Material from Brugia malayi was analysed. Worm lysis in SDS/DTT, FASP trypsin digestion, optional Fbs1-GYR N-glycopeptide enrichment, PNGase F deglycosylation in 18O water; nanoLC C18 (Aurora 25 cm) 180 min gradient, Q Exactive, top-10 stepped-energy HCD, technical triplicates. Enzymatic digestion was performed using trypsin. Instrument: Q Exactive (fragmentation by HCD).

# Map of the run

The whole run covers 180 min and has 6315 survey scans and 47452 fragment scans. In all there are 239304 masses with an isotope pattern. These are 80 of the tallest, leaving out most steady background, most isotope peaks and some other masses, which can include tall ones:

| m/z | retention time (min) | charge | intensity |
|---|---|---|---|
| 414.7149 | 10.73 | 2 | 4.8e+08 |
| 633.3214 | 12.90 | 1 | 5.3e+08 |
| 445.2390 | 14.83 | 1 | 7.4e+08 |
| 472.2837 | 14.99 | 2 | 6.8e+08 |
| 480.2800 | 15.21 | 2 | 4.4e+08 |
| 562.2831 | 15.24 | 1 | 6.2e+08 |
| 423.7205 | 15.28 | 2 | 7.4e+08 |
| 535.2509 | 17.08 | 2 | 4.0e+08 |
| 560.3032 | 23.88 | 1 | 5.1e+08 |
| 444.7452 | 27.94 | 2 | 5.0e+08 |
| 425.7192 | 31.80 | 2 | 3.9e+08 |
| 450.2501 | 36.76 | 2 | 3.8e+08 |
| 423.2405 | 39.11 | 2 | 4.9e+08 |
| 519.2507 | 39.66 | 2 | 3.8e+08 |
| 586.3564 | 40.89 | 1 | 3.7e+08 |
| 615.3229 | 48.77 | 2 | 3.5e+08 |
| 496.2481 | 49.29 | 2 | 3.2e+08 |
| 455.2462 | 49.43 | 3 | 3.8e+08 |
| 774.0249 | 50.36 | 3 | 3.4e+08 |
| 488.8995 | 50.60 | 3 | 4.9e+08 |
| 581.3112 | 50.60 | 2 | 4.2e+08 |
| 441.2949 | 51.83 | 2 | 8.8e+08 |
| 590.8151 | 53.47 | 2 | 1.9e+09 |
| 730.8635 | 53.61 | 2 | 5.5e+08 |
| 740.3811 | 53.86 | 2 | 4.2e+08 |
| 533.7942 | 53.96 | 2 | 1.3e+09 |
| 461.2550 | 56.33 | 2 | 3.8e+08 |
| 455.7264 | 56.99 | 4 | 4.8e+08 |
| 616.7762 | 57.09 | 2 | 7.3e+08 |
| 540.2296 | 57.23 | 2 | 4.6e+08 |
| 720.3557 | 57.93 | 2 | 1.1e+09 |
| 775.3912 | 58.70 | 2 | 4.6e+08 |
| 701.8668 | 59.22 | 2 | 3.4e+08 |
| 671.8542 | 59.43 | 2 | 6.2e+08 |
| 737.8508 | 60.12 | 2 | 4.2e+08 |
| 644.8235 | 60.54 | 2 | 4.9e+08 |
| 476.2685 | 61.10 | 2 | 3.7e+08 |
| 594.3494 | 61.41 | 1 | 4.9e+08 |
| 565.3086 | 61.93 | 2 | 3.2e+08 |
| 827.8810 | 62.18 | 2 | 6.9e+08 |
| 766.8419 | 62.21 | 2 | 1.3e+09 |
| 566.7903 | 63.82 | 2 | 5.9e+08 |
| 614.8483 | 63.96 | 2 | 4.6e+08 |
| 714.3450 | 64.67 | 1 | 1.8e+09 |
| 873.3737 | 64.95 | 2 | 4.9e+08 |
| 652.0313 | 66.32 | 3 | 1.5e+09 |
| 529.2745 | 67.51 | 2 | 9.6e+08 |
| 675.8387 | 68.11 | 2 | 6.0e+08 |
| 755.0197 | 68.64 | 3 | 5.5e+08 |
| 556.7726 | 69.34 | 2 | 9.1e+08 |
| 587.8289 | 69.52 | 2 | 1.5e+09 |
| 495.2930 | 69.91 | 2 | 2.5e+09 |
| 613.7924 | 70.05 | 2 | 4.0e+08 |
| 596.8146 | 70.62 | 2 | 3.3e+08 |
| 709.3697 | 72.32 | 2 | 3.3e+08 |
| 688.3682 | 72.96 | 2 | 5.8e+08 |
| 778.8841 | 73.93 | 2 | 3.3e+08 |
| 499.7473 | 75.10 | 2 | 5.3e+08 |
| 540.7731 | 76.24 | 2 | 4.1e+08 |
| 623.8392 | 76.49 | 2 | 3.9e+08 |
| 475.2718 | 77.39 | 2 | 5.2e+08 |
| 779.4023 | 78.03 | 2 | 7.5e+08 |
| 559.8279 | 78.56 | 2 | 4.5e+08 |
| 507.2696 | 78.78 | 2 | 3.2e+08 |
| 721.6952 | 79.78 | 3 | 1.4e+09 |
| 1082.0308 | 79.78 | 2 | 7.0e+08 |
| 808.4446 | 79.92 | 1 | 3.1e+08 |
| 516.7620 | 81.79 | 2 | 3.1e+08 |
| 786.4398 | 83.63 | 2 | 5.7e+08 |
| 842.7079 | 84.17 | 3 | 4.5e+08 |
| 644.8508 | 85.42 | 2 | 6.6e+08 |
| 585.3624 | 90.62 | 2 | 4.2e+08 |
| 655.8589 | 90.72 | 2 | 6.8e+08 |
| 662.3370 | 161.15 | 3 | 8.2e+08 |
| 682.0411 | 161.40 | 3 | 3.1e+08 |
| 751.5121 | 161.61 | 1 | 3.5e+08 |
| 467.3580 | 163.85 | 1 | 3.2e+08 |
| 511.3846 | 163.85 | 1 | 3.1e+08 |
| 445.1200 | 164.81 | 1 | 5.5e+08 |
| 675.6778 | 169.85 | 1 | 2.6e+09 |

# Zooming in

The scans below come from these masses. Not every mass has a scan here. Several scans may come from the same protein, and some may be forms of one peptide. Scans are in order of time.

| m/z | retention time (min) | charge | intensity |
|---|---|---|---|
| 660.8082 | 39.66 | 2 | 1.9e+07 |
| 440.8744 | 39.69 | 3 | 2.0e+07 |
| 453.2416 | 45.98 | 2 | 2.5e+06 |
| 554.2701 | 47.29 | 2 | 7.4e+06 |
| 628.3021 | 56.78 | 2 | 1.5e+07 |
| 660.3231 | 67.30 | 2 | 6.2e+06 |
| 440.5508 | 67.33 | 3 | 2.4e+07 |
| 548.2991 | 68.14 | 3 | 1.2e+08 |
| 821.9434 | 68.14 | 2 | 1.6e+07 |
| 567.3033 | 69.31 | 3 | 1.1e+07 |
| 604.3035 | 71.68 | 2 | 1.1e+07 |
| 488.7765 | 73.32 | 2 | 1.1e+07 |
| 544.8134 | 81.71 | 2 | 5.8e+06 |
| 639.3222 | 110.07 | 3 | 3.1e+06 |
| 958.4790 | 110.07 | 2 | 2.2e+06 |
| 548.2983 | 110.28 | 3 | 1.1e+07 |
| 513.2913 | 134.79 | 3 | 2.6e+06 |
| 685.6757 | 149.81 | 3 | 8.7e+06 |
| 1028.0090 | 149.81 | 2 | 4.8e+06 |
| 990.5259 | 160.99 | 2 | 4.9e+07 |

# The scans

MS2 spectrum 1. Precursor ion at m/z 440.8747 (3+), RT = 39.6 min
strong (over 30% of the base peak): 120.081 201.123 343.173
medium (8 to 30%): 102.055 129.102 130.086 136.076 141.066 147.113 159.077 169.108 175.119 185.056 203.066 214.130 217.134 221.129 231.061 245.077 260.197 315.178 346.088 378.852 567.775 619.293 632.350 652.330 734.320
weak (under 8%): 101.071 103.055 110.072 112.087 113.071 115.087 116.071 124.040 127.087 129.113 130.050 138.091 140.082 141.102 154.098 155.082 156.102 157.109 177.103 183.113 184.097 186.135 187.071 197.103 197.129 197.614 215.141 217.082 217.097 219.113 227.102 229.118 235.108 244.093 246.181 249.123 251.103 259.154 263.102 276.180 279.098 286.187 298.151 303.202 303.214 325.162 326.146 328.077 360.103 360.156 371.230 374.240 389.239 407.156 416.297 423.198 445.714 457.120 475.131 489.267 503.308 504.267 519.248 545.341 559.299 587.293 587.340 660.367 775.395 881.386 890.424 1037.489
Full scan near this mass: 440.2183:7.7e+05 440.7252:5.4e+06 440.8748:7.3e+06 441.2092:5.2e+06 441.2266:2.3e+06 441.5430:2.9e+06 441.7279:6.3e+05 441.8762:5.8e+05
Possible identities:
* RGEPFDDDEIK, high
Source protein: Bm2632, isoform a (Bm1_40180, A0A0J9Y321)
Explained peaks: 147.113 is y1; 260.197 is y2; 389.239 is y3; 504.267 is y4; 619.293 is y5; 734.320 is y6; 881.386 is y7; 214.130 is b2; 343.173 is b3; 587.293 is b5; 129.102 is y1-H2O; 130.086 is y1-NH3; 371.230 is y3-H2O; 197.103 is b2-NH3; 325.162 is b3-H2O; 326.146 is b3-NH3; 423.198 is b4-NH3; 129.113 is a1; 186.135 is a2; 315.178 is a3; 559.299 is a5; 346.088 is DDD internal; 360.103 is DDE internal; 360.156 is PFD internal; 475.131 is DDDE internal; 102.055 is immonium E; 112.087 is immonium R-NH3; 120.081 is immonium F

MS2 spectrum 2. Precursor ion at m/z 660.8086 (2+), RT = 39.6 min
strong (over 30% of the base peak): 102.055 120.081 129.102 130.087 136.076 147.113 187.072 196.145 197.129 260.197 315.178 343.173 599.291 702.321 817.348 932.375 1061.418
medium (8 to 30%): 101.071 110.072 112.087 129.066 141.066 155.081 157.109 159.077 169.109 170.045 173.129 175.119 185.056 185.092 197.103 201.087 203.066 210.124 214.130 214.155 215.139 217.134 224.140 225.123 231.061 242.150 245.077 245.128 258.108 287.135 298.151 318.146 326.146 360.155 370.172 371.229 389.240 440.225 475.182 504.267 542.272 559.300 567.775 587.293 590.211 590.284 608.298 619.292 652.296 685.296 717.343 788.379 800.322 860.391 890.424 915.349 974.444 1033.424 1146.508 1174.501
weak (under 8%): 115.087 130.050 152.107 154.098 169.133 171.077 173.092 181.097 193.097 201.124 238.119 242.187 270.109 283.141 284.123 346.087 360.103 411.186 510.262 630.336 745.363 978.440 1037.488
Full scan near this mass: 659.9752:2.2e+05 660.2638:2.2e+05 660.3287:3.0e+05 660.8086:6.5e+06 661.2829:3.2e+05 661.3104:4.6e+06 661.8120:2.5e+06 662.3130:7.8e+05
Same neutral mass as scan 1, in a different charge state and at about the same time. The peaks in common include scan 1's b2, b3, b5, y1, y2, y3, y4 and y5.
Possible identities:
* RGEPFDDDEIK, high
Source protein: Bm2632, isoform a (Bm1_40180, A0A0J9Y321)
Explained peaks: 147.113 is y1; 260.197 is y2; 389.240 is y3; 504.267 is y4; 619.292 is y5; 978.440 is y8; 214.130 is b2; 343.173 is b3; 440.225 is b4; 587.293 is b5; 702.321 is b6; 817.348 is b7; 932.375 is b8; 1061.418 is b9; 1174.501 is b10; 129.102 is y1-H2O; 130.087 is y1-NH3; 242.187 is y2-H2O; 371.229 is y3-H2O; 197.103 is b2-NH3; 326.146 is b3-NH3; 685.296 is b6-NH3; 800.322 is b7-NH3; 915.349 is b8-NH3; 315.178 is a3; 559.300 is a5; 1033.424 is a9; 1146.508 is a10; 652.296 is precursor-NH3^2; 159.077 is GE-CO internal; 187.072 is GE internal; 203.066 is DD-CO internal; 217.134 is PF-CO internal; 231.061 is DD internal; 245.077 is DE internal; 245.128 is PF internal; 284.123 is GEP internal; 346.087 is DDD internal; 360.103 is DDE internal; 360.155 is PFD internal; 475.182 is PFDD internal; 590.211 is PFDDD internal; 102.055 is immonium E; 112.087 is immonium R-NH3; 120.081 is immonium F

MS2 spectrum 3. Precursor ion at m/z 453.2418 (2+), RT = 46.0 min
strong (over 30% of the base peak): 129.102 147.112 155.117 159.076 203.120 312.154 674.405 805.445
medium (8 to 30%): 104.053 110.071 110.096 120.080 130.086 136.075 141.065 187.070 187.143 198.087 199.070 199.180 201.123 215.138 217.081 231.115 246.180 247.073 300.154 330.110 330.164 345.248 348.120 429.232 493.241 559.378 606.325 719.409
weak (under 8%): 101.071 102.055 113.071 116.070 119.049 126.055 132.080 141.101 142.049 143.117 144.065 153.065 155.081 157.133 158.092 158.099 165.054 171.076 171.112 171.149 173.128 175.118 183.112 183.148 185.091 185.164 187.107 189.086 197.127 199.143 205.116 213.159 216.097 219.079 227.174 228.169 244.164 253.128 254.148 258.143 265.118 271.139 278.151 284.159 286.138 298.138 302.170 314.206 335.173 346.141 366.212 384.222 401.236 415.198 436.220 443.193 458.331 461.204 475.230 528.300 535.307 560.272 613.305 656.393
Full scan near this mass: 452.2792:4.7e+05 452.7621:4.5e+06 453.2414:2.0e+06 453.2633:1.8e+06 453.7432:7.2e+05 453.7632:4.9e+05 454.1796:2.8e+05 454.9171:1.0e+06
Possible identities:
* DALLGTGMK, high
Source protein: Profilin (A0A5S6PF87)
Explained peaks: 147.112 is y1; 278.151 is y2; 335.173 is y3; 436.220 is y4; 493.241 is y5; 606.325 is y6; 719.409 is y7; 187.070 is b2; 300.154 is b3; 129.102 is y1-H2O; 130.086 is y1-NH3; 475.230 is y5-H2O; 159.076 is a2; 198.087 is GTG-H2O internal; 216.097 is GTG internal; 104.053 is immonium M
Probably co-isolated: VMDTLVVK (2+, m/z 452.76): 231.115 is b2; 246.180 is y2; 345.248 is y3; 346.141 is b3; 458.331 is y4; 559.378 is y5; 560.272 is b5; 674.405 is y6; 805.445 is y7

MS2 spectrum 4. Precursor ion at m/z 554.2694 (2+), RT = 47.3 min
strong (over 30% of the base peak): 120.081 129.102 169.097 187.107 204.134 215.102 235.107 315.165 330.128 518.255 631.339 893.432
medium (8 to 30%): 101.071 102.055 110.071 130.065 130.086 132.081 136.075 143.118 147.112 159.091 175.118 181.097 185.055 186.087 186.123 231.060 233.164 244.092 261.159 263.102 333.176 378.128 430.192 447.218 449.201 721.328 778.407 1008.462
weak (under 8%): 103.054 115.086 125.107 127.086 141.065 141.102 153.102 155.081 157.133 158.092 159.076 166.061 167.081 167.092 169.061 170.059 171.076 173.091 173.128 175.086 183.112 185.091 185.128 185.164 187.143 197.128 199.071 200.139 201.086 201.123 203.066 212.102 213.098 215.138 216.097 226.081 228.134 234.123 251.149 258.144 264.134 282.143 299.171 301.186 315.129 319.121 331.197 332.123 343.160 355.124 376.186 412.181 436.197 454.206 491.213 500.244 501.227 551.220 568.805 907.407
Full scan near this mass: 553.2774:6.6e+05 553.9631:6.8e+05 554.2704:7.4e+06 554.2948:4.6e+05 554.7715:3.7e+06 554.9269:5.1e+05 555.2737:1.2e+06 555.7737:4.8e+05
Possible identities:
* VDDFLANEGK, high
Source protein: 6-phosphogluconate dehydrogenase, decarboxylating (Bm13964, A0A1I9G2L1)
Explained peaks: 147.112 is y1; 204.134 is y2; 333.176 is y3; 447.218 is y4; 518.255 is y5; 631.339 is y6; 778.407 is y7; 893.432 is y8; 1008.462 is y9; 215.102 is b2; 330.128 is b3; 129.102 is y1-H2O; 130.086 is y1-NH3; 186.123 is y2-H2O; 315.165 is y3-H2O; 430.192 is y4-NH3; 500.244 is y5-H2O; 501.227 is y5-NH3; 187.107 is a2; 157.133 is LA-CO internal; 158.092 is AN-CO internal; 185.128 is LA internal; 186.087 is AN internal; 203.066 is DD-CO internal; 216.097 is NE-CO internal; 226.081 is NE-H2O internal; 231.060 is DD internal; 233.164 is FL-CO internal; 235.107 is DF-CO internal; 244.092 is NE internal; 261.159 is FL internal; 263.102 is DF internal; 299.171 is LAN internal; 315.129 is ANE internal; 376.186 is DFL internal; 378.128 is DDF internal; 491.213 is DDFL internal; 102.055 is immonium E; 120.081 is immonium F

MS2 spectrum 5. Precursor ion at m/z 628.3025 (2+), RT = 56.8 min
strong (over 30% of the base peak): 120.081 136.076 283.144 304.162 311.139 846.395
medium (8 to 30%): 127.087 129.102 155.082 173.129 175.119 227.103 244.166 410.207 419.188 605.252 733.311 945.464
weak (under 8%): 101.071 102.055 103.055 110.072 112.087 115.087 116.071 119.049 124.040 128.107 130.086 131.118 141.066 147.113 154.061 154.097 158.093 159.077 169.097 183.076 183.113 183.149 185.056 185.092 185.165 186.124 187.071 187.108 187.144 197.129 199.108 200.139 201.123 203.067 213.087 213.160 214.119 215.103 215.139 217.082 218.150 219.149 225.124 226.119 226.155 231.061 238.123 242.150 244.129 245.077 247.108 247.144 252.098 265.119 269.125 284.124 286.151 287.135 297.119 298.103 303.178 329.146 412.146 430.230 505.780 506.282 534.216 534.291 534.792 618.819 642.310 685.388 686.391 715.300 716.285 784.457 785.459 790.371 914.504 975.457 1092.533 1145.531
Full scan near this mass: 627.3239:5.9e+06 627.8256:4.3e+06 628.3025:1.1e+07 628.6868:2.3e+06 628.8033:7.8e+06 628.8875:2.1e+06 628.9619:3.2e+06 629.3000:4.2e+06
Possible identities:
* YFVLQADDER, high
Source protein: Profilin (A0A5S6PF87)
Explained peaks: 175.119 is y1; 304.162 is y2; 419.188 is y3; 534.216 is y4; 605.252 is y5; 733.311 is y6; 846.395 is y7; 945.464 is y8; 1092.533 is y9; 311.139 is b2; 410.207 is b3; 158.093 is y1-NH3; 286.151 is y2-H2O; 287.135 is y2-NH3; 715.300 is y6-H2O; 716.285 is y6-NH3; 283.144 is a2; 159.077 is AD-CO internal; 185.165 is VL-CO internal; 187.071 is AD internal; 203.067 is DD-CO internal; 213.160 is VL internal; 217.082 is DE-CO internal; 219.149 is FV-CO internal; 231.061 is DD internal; 242.150 is LQ internal; 245.077 is DE internal; 247.144 is FV internal; 101.071 is immonium Q; 102.055 is immonium E; 112.087 is immonium R-NH3; 120.081 is immonium F; 136.076 is immonium Y

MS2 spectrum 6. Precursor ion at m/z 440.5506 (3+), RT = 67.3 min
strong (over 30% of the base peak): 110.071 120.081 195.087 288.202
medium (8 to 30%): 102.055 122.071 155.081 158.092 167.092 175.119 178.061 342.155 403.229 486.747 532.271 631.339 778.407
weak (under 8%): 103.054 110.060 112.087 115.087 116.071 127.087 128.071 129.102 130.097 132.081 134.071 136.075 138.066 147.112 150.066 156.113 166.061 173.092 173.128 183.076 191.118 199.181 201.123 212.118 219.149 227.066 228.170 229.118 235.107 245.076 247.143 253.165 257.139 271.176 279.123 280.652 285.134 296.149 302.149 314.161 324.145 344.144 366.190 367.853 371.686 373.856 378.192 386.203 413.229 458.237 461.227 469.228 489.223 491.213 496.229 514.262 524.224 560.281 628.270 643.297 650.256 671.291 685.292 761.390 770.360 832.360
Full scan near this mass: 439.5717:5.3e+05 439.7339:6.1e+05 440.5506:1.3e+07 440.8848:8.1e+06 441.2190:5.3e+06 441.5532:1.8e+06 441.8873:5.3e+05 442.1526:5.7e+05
Possible identities:
* EAFGHFVEDLR, high
Source protein: ADF-H domain-containing protein (Bma-unc-60, A0A0H5S2I1)
Explained peaks: 175.119 is y1; 288.202 is y2; 403.229 is y3; 532.271 is y4; 631.339 is y5; 778.407 is y6; 458.237 is y7^2; 486.747 is y8^2; 560.281 is y9^2; 373.856 is y9^3; 158.092 is y1-NH3; 271.176 is y2-NH3; 386.203 is y3-NH3; 514.262 is y4-H2O; 183.076 is b2-H2O; 524.224 is b5-H2O; 671.291 is b6-H2O; 770.360 is b7-H2O; 102.055 is a1; 173.092 is a2; 167.092 is GH-CO internal; 195.087 is GH internal; 201.123 is VE-CO internal; 219.149 is FV-CO internal; 227.066 is ED-H2O internal; 229.118 is VE internal; 245.076 is ED internal; 247.143 is FV internal; 257.139 is HF-CO internal; 285.134 is HF internal; 342.155 is FGH internal; 344.144 is VED internal; 489.223 is FGHF internal; 491.213 is FVED internal; 110.071 is immonium H; 112.087 is immonium R-NH3; 120.081 is immonium F

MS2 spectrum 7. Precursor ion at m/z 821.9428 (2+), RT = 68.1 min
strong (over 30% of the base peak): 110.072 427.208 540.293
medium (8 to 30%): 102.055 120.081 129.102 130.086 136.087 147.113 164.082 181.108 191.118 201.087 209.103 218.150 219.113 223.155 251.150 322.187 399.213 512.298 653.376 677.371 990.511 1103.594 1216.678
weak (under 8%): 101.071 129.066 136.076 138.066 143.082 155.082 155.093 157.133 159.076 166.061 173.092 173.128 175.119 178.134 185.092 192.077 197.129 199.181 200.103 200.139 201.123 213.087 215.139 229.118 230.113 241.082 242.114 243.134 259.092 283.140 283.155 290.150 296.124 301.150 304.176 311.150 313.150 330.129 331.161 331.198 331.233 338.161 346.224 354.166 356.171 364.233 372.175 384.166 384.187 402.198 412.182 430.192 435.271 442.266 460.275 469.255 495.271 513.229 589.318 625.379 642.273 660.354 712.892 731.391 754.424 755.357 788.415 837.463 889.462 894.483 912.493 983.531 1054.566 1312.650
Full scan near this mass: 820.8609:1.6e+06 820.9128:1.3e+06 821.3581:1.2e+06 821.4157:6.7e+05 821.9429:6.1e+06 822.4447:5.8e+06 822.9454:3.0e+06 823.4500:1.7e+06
Possible identities:
* AFAHLITTGAAEELAK, high
Source protein: Bm2632, isoform a (Bm1_40180, A0A0J9Y321)
Explained peaks: 147.113 is y1; 218.150 is y2; 331.233 is y3; 460.275 is y4; 589.318 is y5; 660.354 is y6; 731.391 is y7; 788.415 is y8; 889.462 is y9; 990.511 is y10; 1103.594 is y11; 1216.678 is y12; 677.371 is y13^2; 712.892 is y14^2; 219.113 is b2; 290.150 is b3; 427.208 is b4; 540.293 is b5; 653.376 is b6; 754.424 is b7; 912.493 is b9; 983.531 is b10; 1054.566 is b11; 1312.650 is b13; 129.102 is y1-H2O; 130.086 is y1-NH3; 200.139 is y2-H2O; 201.123 is y2-NH3; 442.266 is y4-H2O; 837.463 is b8-H2O; 894.483 is b9-H2O; 191.118 is a2; 399.213 is a4; 512.298 is a5; 625.379 is a6; 101.071 is GA-CO internal; 129.066 is GA internal; 143.082 is AA internal; 159.076 is TG internal; 173.092 is AE-CO internal; 181.108 is AH-CO internal; 197.129 is IT-H2O internal; 200.103 is GAA internal; 201.087 is AE internal; 209.103 is AH internal; 215.139 is IT internal; 223.155 is HL-CO internal; 230.113 is TGA internal; 241.082 is EE-H2O internal; 243.134 is EL internal; 251.150 is HL internal; 259.092 is EE internal; 301.150 is TGAA internal; 322.187 is AHL internal; 330.129 is AEE internal; 331.161 is TTGA internal; 354.166 is EEL-H2O internal; 356.171 is FAH internal; 364.233 is HLI internal; 372.175 is EEL internal; 435.271 is AHLI internal; 469.255 is FAHL internal; 102.055 is immonium E; 110.072 is immonium H; 120.081 is immonium F

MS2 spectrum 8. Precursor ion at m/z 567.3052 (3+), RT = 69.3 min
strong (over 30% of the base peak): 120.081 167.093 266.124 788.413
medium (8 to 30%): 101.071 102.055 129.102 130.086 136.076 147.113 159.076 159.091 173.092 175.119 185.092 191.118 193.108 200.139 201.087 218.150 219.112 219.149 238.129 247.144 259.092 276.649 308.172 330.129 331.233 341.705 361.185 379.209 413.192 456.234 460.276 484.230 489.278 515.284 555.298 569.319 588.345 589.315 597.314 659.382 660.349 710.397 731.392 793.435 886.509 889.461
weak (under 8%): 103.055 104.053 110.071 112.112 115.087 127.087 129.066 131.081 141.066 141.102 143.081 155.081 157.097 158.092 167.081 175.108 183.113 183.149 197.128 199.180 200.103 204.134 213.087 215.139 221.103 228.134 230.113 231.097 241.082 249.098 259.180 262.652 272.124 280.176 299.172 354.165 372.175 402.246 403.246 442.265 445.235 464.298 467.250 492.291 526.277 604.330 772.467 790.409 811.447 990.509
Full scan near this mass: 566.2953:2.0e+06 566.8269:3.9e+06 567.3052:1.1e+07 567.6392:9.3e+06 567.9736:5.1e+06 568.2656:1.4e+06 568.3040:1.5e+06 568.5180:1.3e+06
Relative to scan 7, the neutral mass is about 57.02 Da heavier. Shared peaks include that scan's y3, y4, y5, y6, y7, y8, y9 and y10. Moved by the same mass: scan 7's b4 to 484.230, b5 to 597.314, b6 to 710.397, b7 to 811.447.
Possible identities:
* AFAH[Carbamidomethyl]LITTGAAEELAK, medium
Source protein: Bm2632, isoform a (Bm1_40180, A0A0J9Y321), if the peptide is right
Explained peaks: 147.113 is y1; 218.150 is y2; 331.233 is y3; 460.276 is y4; 589.315 is y5; 660.349 is y6; 731.392 is y7; 788.413 is y8; 889.461 is y9; 445.235 is y9^2; 990.509 is y10; 219.112 is b2; 484.230 is b4; 597.314 is b5; 710.397 is b6; 811.447 is b7; 129.102 is y1-H2O; 130.086 is y1-NH3; 200.139 is y2-H2O; 442.265 is y4-H2O; 793.435 is b7-H2O; 191.118 is a2; 456.234 is a4; 569.319 is a5; 200.103 is GAA internal; 230.113 is TGA internal; 272.124 is AAE internal; 330.129 is AEE internal; 354.165 is EEL-H2O internal; 372.175 is EEL internal; 379.209 is AH[Carbamidomethyl]L internal; 413.192 is FAH[Carbamidomethyl] internal; 492.291 is AH[Carbamidomethyl]LI internal; 526.277 is FAH[Carbamidomethyl]L internal; 102.055 is immonium E; 110.071 is immonium H; 120.081 is immonium F

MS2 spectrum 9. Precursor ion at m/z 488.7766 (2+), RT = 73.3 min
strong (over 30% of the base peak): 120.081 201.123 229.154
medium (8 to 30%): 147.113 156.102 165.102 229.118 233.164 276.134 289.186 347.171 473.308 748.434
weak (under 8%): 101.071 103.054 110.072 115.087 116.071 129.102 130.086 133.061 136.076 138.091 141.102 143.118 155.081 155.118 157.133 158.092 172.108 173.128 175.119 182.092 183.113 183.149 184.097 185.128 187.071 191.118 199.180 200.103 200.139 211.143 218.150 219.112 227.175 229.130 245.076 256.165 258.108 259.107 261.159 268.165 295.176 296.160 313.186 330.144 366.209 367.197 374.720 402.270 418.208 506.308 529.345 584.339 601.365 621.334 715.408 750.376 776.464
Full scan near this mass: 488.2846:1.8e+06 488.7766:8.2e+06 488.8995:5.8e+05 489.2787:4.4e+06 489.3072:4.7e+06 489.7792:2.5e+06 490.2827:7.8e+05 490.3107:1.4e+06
Possible identities:
* DIFQAIAAK, high
Source protein: 6-phosphogluconate dehydrogenase, decarboxylating (Bm13964, A0A1I9G2L1)
Explained peaks: 147.113 is y1; 218.150 is y2; 289.186 is y3; 402.270 is y4; 473.308 is y5; 601.365 is y6; 748.434 is y7; 374.720 is y7^2; 229.118 is b2; 129.102 is y1-H2O; 130.086 is y1-NH3; 200.139 is y2-H2O; 584.339 is y6-NH3; 366.209 is y7-NH3^2; 201.123 is a2; 157.133 is AI-CO internal; 172.108 is QA-CO internal; 185.128 is AI internal; 200.103 is QA internal; 233.164 is IF-CO internal; 256.165 is AIA internal; 261.159 is IF internal; 276.134 is FQ internal; 313.186 is QAI internal; 347.171 is FQA internal; 101.071 is immonium Q; 120.081 is immonium F

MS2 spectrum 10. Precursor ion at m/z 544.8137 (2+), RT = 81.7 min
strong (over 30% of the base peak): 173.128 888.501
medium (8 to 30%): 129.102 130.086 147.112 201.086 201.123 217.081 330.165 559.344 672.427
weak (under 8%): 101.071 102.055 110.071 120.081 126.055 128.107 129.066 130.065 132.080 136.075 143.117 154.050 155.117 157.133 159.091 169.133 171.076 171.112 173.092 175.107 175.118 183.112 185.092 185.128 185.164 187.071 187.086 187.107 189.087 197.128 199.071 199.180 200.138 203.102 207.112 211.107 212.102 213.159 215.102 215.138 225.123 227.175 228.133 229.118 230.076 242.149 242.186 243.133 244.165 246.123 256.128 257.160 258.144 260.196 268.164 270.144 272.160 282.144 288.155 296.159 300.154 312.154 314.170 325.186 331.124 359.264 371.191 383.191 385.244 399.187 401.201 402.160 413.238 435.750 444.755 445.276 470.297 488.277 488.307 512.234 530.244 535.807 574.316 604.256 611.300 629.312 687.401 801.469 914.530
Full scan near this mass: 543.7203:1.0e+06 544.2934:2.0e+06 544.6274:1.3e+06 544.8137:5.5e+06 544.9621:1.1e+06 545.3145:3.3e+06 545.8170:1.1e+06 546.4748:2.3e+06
Possible identities:
* SLSELAEVLK, high
Source protein: 6-phosphogluconate dehydrogenase, decarboxylating (Bm13964, A0A1I9G2L1)
Explained peaks: 147.112 is y1; 260.196 is y2; 359.264 is y3; 488.307 is y4; 559.344 is y5; 672.427 is y6; 801.469 is y7; 888.501 is y8; 444.755 is y8^2; 201.123 is b2; 288.155 is b3; 129.102 is y1-H2O; 130.086 is y1-NH3; 242.186 is y2-H2O; 470.297 is y4-H2O; 435.750 is y8-H2O^2; 183.112 is b2-H2O; 270.144 is b3-H2O; 399.187 is b4-H2O; 173.128 is a2; 535.807 is precursor-H2O^2; 157.133 is LA-CO internal; 173.092 is AE-CO internal; 185.128 is LA internal; 185.164 is VL-CO internal; 189.087 is SE-CO internal; 199.071 is SE-H2O internal; 201.086 is AE internal; 211.107 is EV-H2O internal; 213.159 is VL internal; 215.138 is EL-CO internal; 217.081 is SE internal; 225.123 is EL-H2O internal; 229.118 is EV internal; 243.133 is EL internal; 282.144 is AEV-H2O internal; 296.159 is ELA-H2O internal; 300.154 is AEV internal; 312.154 is LSE-H2O internal; 314.170 is ELA internal; 330.165 is LSE internal; 401.201 is SELA internal; 413.238 is LAEV internal; 102.055 is immonium E

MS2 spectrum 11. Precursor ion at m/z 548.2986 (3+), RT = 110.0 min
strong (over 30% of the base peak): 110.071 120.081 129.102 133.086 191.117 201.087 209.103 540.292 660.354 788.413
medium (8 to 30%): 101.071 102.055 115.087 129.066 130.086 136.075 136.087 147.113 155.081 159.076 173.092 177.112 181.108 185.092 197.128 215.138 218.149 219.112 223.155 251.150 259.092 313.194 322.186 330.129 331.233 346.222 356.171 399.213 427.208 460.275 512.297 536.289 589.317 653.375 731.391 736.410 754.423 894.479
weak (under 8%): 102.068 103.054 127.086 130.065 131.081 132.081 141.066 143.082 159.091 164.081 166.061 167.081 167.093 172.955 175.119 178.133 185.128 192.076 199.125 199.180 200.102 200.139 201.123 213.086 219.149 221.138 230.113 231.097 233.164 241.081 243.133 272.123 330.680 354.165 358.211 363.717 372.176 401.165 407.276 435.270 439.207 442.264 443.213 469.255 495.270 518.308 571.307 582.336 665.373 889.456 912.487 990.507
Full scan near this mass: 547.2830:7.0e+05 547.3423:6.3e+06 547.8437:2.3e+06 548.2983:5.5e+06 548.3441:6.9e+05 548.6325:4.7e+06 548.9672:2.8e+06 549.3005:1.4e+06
The same neutral mass as scan 7, in a different charge state, but 42 min later. The peaks in common include that scan's y3, y4, y5, y6, y7, y8, y9 and y10.
Possible identities:
* AFAHLITTGAAEELAK, high
Source protein: Bm2632, isoform a (Bm1_40180, A0A0J9Y321)
Explained peaks: 147.113 is y1; 218.149 is y2; 331.233 is y3; 460.275 is y4; 589.317 is y5; 660.354 is y6; 330.680 is y6^2; 731.391 is y7; 788.413 is y8; 889.456 is y9; 990.507 is y10; 219.112 is b2; 427.208 is b4; 540.292 is b5; 653.375 is b6; 754.423 is b7; 912.487 is b9; 129.102 is y1-H2O; 130.086 is y1-NH3; 200.139 is y2-H2O; 201.123 is y2-NH3; 442.264 is y4-H2O; 571.307 is y5-H2O; 736.410 is b7-H2O; 894.479 is b9-H2O; 191.117 is a2; 399.213 is a4; 512.297 is a5; 101.071 is GA-CO internal; 115.087 is AA-CO internal; 129.066 is GA internal; 131.081 is TG-CO internal; 141.066 is TG-H2O internal; 143.082 is AA internal; 159.076 is TG internal; 173.092 is AE-CO internal; 181.108 is AH-CO internal; 185.128 is LA internal; 197.128 is IT-H2O internal; 200.102 is GAA internal; 201.087 is AE internal; 209.103 is AH internal; 215.138 is IT internal; 223.155 is HL-CO internal; 230.113 is TGA internal; 231.097 is EE-CO internal; 241.081 is EE-H2O internal; 243.133 is EL internal; 251.150 is HL internal; 259.092 is EE internal; 272.123 is AAE internal; 322.186 is AHL internal; 330.129 is AEE internal; 354.165 is EEL-H2O internal; 356.171 is FAH internal; 372.176 is EEL internal; 401.165 is AAEE internal; 435.270 is AHLI internal; 443.213 is AEEL internal; 469.255 is FAHL internal; 102.055 is immonium E; 110.071 is immonium H; 120.081 is immonium F

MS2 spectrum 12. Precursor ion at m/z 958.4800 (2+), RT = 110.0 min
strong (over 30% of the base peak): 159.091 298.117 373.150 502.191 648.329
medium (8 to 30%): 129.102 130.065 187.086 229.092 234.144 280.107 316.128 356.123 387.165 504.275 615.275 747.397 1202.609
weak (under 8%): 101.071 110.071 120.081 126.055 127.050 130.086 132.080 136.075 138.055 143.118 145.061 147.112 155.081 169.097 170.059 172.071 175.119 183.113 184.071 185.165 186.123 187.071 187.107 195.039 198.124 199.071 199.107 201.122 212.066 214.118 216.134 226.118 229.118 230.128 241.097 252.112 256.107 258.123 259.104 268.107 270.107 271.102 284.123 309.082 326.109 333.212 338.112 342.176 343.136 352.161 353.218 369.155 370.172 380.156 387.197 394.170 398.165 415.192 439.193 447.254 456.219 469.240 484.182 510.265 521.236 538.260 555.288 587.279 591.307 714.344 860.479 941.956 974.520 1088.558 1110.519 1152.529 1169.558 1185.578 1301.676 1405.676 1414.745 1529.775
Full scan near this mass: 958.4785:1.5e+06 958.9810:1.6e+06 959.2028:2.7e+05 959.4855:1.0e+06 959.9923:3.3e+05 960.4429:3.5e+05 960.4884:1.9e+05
Possible identities:
* [Acetyl]-SWADLVNNNLVGSGNVSK, high
Source protein: Profilin (A0A5S6PF87)
Explained peaks: 147.112 is y1; 234.144 is y2; 333.212 is y3; 447.254 is y4; 504.275 is y5; 591.307 is y6; 648.329 is y7; 747.397 is y8; 860.479 is y9; 974.520 is y10; 1088.558 is y11; 1202.609 is y12; 1301.676 is y13; 1529.775 is y15; 316.128 is b2; 387.165 is b3; 502.191 is b4; 615.275 is b5; 714.344 is b6; 1169.558 is b10; 129.102 is y1-H2O; 130.086 is y1-NH3; 216.134 is y2-H2O; 1185.578 is y12-NH3; 298.117 is b2-H2O; 369.155 is b3-H2O; 484.182 is b4-H2O; 1152.529 is b10-NH3; 587.279 is a5; 127.050 is GS-H2O internal; 145.061 is GS internal; 169.097 is VS-H2O internal; 172.071 is GN internal; 186.123 is VN-CO internal; 187.071 is AD internal; 187.107 is VS internal; 201.122 is DL-CO internal; 214.118 is VN internal; 229.092 is NN internal; 229.118 is DL internal; 230.128 is WA-CO internal; 258.123 is WA internal; 259.104 is SGN internal; 342.176 is NNL internal; 343.136 is NNN internal; 373.150 is WAD internal; 456.219 is NNNL internal; 159.091 is immonium W

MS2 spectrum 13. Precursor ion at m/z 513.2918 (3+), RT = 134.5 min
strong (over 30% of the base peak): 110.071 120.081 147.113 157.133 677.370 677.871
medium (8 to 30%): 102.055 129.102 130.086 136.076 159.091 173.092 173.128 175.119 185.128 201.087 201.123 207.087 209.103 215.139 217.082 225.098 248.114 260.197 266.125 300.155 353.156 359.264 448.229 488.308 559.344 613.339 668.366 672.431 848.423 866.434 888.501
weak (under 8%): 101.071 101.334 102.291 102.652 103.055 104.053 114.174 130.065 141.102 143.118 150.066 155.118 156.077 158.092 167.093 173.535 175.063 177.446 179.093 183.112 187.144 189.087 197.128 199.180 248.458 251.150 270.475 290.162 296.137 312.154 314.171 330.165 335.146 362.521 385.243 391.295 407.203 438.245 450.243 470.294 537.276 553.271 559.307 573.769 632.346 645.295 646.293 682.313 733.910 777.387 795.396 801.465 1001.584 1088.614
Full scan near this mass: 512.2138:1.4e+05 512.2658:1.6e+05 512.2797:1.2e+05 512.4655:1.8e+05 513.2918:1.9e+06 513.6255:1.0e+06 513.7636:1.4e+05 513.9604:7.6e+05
Against scan 10, the neutral mass is about 449.24 Da heavier. Shared peaks include that scan's y1, y2, y3, y4, y5, y6, y7 and y8.
Possible identities:
* ALGAHSLSELAEVLK, high
Source protein: 6-phosphogluconate dehydrogenase, decarboxylating (Bm13964, A0A1I9G2L1)
Explained peaks: 147.113 is y1; 260.197 is y2; 359.264 is y3; 488.308 is y4; 559.344 is y5; 672.431 is y6; 801.465 is y7; 888.501 is y8; 1001.584 is y9; 1088.614 is y10; 613.339 is y11^2; 677.370 is y13^2; 733.910 is y14^2; 185.128 is b2; 450.243 is b5; 537.276 is b6; 866.434 is b9; 129.102 is y1-H2O; 130.086 is y1-NH3; 470.294 is y4-H2O; 668.366 is y13-H2O^2; 632.346 is b7-H2O; 848.423 is b9-H2O; 157.133 is a2; 173.092 is AE-CO internal; 173.128 is SL-CO internal; 183.112 is SL-H2O internal; 189.087 is SE-CO internal; 201.087 is AE internal; 201.123 is SL internal; 207.087 is HS-H2O internal; 209.103 is AH internal; 217.082 is SE internal; 225.098 is HS internal; 266.125 is GAH internal; 300.155 is AEV internal; 312.154 is LSE-H2O internal; 314.171 is ELA internal; 330.165 is LSE internal; 353.156 is GAHS internal; 102.055 is immonium E; 110.071 is immonium H; 677.871 is y13^2 M+1

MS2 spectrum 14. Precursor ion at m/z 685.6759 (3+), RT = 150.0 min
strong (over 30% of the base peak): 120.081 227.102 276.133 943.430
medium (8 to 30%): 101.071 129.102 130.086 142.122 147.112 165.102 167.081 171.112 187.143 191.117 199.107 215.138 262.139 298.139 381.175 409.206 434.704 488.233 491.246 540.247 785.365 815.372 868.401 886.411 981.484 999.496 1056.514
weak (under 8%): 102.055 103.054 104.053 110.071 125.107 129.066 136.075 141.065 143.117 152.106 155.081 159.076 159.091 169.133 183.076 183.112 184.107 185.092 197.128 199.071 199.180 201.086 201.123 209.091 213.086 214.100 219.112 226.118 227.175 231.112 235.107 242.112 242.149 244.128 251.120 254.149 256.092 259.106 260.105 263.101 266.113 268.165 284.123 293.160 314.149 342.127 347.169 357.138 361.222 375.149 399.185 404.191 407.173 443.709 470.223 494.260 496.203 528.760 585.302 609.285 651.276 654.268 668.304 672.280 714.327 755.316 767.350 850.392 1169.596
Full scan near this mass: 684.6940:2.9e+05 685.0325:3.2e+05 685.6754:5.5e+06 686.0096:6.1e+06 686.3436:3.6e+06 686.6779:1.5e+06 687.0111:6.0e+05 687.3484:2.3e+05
Possible identities:
* LTGTDPEATIIGAFQMFDK, high
Source protein: Bm2632, isoform a (Bm1_40180, A0A0J9Y321)
Explained peaks: 147.112 is y1; 262.139 is y2; 409.206 is y3; 540.247 is y4; 668.304 is y5; 815.372 is y6; 443.709 is y7^2; 943.430 is y8; 1056.514 is y9; 528.760 is y9^2; 585.302 is y10^2; 215.138 is b2; 488.233 is b5; 714.327 is b7; 785.365 is b8; 886.411 is b9; 999.496 is b10; 1169.596 is b12; 129.102 is y1-H2O; 130.086 is y1-NH3; 244.128 is y2-H2O; 651.276 is y5-NH3; 399.185 is y6-H2O^2; 434.704 is y7-H2O^2; 197.128 is b2-H2O; 254.149 is b3-H2O; 470.223 is b5-H2O; 767.350 is b8-H2O; 868.401 is b9-H2O; 981.484 is b10-H2O; 187.143 is a2; 129.066 is GA internal; 141.065 is TG-H2O internal; 143.117 is IG-CO internal; 159.076 is TG internal; 171.112 is IG internal; 183.076 is EA-H2O internal; 185.092 is DP-CO internal; 191.117 is AF-CO internal; 199.107 is PE-CO internal; 199.180 is II-CO internal; 201.086 is EA internal; 209.091 is PE-H2O internal; 213.086 is DP internal; 219.112 is AF internal; 227.102 is PE internal; 227.175 is II internal; 235.107 is FD-CO internal; 242.149 is IGA internal; 260.105 is QM internal; 263.101 is FD internal; 276.133 is FQ internal; 298.139 is PEA internal; 342.127 is DPE internal; 347.169 is AFQ internal; 375.149 is TGTD internal; 404.191 is GAFQ internal; 407.173 is FQM internal; 101.071 is immonium Q; 102.055 is immonium E; 104.053 is immonium M; 120.081 is immonium F

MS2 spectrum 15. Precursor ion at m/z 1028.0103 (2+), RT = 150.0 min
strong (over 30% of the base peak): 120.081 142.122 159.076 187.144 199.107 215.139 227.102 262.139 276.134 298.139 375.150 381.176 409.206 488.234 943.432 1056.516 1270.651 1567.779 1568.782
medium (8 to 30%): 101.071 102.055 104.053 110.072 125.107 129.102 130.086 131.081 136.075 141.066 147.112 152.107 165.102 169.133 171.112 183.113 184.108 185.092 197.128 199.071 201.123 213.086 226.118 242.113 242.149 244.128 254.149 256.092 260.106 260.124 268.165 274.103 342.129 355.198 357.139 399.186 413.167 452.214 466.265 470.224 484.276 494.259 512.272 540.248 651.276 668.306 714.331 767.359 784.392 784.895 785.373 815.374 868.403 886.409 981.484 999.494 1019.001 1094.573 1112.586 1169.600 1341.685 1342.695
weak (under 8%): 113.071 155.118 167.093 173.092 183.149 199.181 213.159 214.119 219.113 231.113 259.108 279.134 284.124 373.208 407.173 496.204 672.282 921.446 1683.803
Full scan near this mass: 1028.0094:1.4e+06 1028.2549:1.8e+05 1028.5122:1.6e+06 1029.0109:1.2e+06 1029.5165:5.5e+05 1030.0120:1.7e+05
Same neutral mass as scan 14, at another charge and at about the same time. Shared peaks include that scan's y1, y2, y3, y4, y5, y6, y8 and y9.
Possible identities:
* LTGTDPEATIIGAFQMFDK, high
Source protein: Bm2632, isoform a (Bm1_40180, A0A0J9Y321)
Explained peaks: 147.112 is y1; 262.139 is y2; 409.206 is y3; 540.248 is y4; 668.306 is y5; 815.374 is y6; 943.432 is y8; 1056.516 is y9; 1270.651 is y11; 1341.685 is y12; 1567.779 is y14; 784.392 is y14^2; 215.139 is b2; 373.208 is b4; 488.234 is b5; 714.331 is b7; 785.373 is b8; 886.409 is b9; 999.494 is b10; 1112.586 is b11; 1169.600 is b12; 129.102 is y1-H2O; 130.086 is y1-NH3; 244.128 is y2-H2O; 651.276 is y5-NH3; 197.128 is b2-H2O; 254.149 is b3-H2O; 355.198 is b4-H2O; 470.224 is b5-H2O; 767.359 is b8-H2O; 868.403 is b9-H2O; 981.484 is b10-H2O; 1094.573 is b11-H2O; 187.144 is a2; 1019.001 is precursor-H2O^2; 131.081 is TG-CO internal; 141.066 is TG-H2O internal; 159.076 is TG internal; 171.112 is IG internal; 173.092 is AT internal; 185.092 is DP-CO internal; 199.107 is PE-CO internal; 213.086 is DP internal; 219.113 is AF internal; 227.102 is PE internal; 242.113 is TGT-H2O internal; 242.149 is IGA internal; 256.092 is GTD-H2O internal; 260.106 is QM internal; 260.124 is TGT internal; 274.103 is GTD internal; 276.134 is FQ internal; 298.139 is PEA internal; 342.129 is DPE internal; 375.150 is TGTD internal; 399.186 is PEAT internal; 407.173 is FQM internal; 413.167 is DPEA internal; 512.272 is PEATI internal; 101.071 is immonium Q; 102.055 is immonium E; 104.053 is immonium M; 120.081 is immonium F; 784.895 is y14^2 M+1; 1342.695 is y12 M+1; 1568.782 is y14 M+1

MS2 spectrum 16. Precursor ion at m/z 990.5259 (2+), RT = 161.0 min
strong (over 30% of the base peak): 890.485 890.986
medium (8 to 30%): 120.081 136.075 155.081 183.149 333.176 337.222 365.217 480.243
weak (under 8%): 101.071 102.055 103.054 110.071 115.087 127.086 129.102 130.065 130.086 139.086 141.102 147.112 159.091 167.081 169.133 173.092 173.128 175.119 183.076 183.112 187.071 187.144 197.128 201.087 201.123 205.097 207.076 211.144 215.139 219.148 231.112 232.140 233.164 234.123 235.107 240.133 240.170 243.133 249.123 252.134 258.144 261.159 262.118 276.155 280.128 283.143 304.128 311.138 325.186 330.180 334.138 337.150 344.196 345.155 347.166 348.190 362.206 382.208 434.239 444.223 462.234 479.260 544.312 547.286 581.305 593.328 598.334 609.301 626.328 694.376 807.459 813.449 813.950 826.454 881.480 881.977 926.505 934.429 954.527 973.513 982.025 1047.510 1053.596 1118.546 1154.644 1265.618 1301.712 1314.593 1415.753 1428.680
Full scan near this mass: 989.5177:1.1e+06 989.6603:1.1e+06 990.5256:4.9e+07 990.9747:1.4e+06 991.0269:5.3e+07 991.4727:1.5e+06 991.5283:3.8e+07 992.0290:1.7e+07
Possible identities:
* EAPGPINFTVFLTLFGEK, high
Source protein: Bm2632, isoform a (Bm1_40180, A0A0J9Y321)
Explained peaks: 147.112 is y1; 276.155 is y2; 333.176 is y3; 480.243 is y4; 593.328 is y5; 694.376 is y6; 807.459 is y7; 954.527 is y8; 1053.596 is y9; 1154.644 is y10; 1301.712 is y11; 1415.753 is y12; 813.449 is y14^2; 890.485 is y16^2; 201.087 is b2; 129.102 is y1-H2O; 130.086 is y1-NH3; 258.144 is y2-H2O; 462.234 is y4-H2O; 881.480 is y16-H2O^2; 881.977 is y16-NH3^2; 183.076 is b2-H2O; 280.128 is b3-H2O; 337.150 is b4-H2O; 547.286 is b6-H2O; 102.055 is a1; 173.092 is a2; 252.134 is PGP internal; 325.186 is PIN internal; 330.180 is FTV-H2O internal; 334.138 is FGE internal; 344.196 is FLT-H2O internal; 348.190 is FTV internal; 362.206 is FLT internal; 365.217 is PGPI internal; 382.208 is GPIN internal; 479.260 is PGPIN internal; 626.328 is PGPINF internal; 120.081 is immonium F; 813.950 is y14^2 M+1; 890.986 is y16^2 M+1

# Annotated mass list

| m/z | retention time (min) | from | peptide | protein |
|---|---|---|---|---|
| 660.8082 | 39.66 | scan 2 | RGEPFDDDEIK | Bm2632, isoform a (A0A0J9Y321) |
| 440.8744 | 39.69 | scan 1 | RGEPFDDDEIK | Bm2632, isoform a (A0A0J9Y321) |
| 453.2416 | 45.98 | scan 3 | DALLGTGMK | Profilin (A0A5S6PF87) |
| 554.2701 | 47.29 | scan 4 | VDDFLANEGK | 6-phosphogluconate dehydrogenase, decarboxylating (A0A1I9G2L1) |
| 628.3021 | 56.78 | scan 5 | YFVLQADDER | Profilin (A0A5S6PF87) |
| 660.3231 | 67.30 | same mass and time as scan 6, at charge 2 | EAFGHFVEDLR | Bma-unc-60 |
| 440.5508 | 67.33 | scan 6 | EAFGHFVEDLR | Bma-unc-60 |
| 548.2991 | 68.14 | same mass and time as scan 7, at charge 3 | AFAHLITTGAAEELAK | Bm2632, isoform a (A0A0J9Y321) |
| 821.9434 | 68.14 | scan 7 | AFAHLITTGAAEELAK | Bm2632, isoform a (A0A0J9Y321) |
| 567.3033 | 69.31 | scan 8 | AFAH[Carbamidomethyl]LITTGAAEELAK (uncertain) | Bm2632, isoform a (A0A0J9Y321), if the peptide is right |
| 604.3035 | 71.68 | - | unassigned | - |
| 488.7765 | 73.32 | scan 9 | DIFQAIAAK | 6-phosphogluconate dehydrogenase, decarboxylating (A0A1I9G2L1) |
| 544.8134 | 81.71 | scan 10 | SLSELAEVLK | 6-phosphogluconate dehydrogenase, decarboxylating (A0A1I9G2L1) |
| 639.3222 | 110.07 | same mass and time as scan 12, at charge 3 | [Acetyl]-SWADLVNNNLVGSGNVSK | Profilin (A0A5S6PF87) |
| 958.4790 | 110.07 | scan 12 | [Acetyl]-SWADLVNNNLVGSGNVSK | Profilin (A0A5S6PF87) |
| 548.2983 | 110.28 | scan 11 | AFAHLITTGAAEELAK | Bm2632, isoform a (A0A0J9Y321) |
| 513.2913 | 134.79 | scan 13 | ALGAHSLSELAEVLK | 6-phosphogluconate dehydrogenase, decarboxylating (A0A1I9G2L1) |
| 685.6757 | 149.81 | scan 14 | LTGTDPEATIIGAFQMFDK | Bm2632, isoform a (A0A0J9Y321) |
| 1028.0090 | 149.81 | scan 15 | LTGTDPEATIIGAFQMFDK | Bm2632, isoform a (A0A0J9Y321) |
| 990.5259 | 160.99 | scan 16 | EAPGPINFTVFLTLFGEK | Bm2632, isoform a (A0A0J9Y321) |

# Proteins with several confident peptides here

- Scans 1, 2, 7, 11, 14, 15 and 16: 4 peptides of Bm2632, isoform a (Bm1_40180, A0A0J9Y321). These scans cover residues 71-107, 126-136 and 154-169 of its 170 residues. Scan 8 may belong here too.
- Scans 3, 5 and 12: 3 peptides of Profilin (A0A5S6PF87). These scans cover residues 2-19, 54-62 and 68-77 of its 174 residues.
- Scans 4, 9, 10 and 13: 4 peptides of 6-phosphogluconate dehydrogenase, decarboxylating (Bm13964, A0A1I9G2L1). These scans cover residues 44-53, 57-71 and 160-168 of its 538 residues.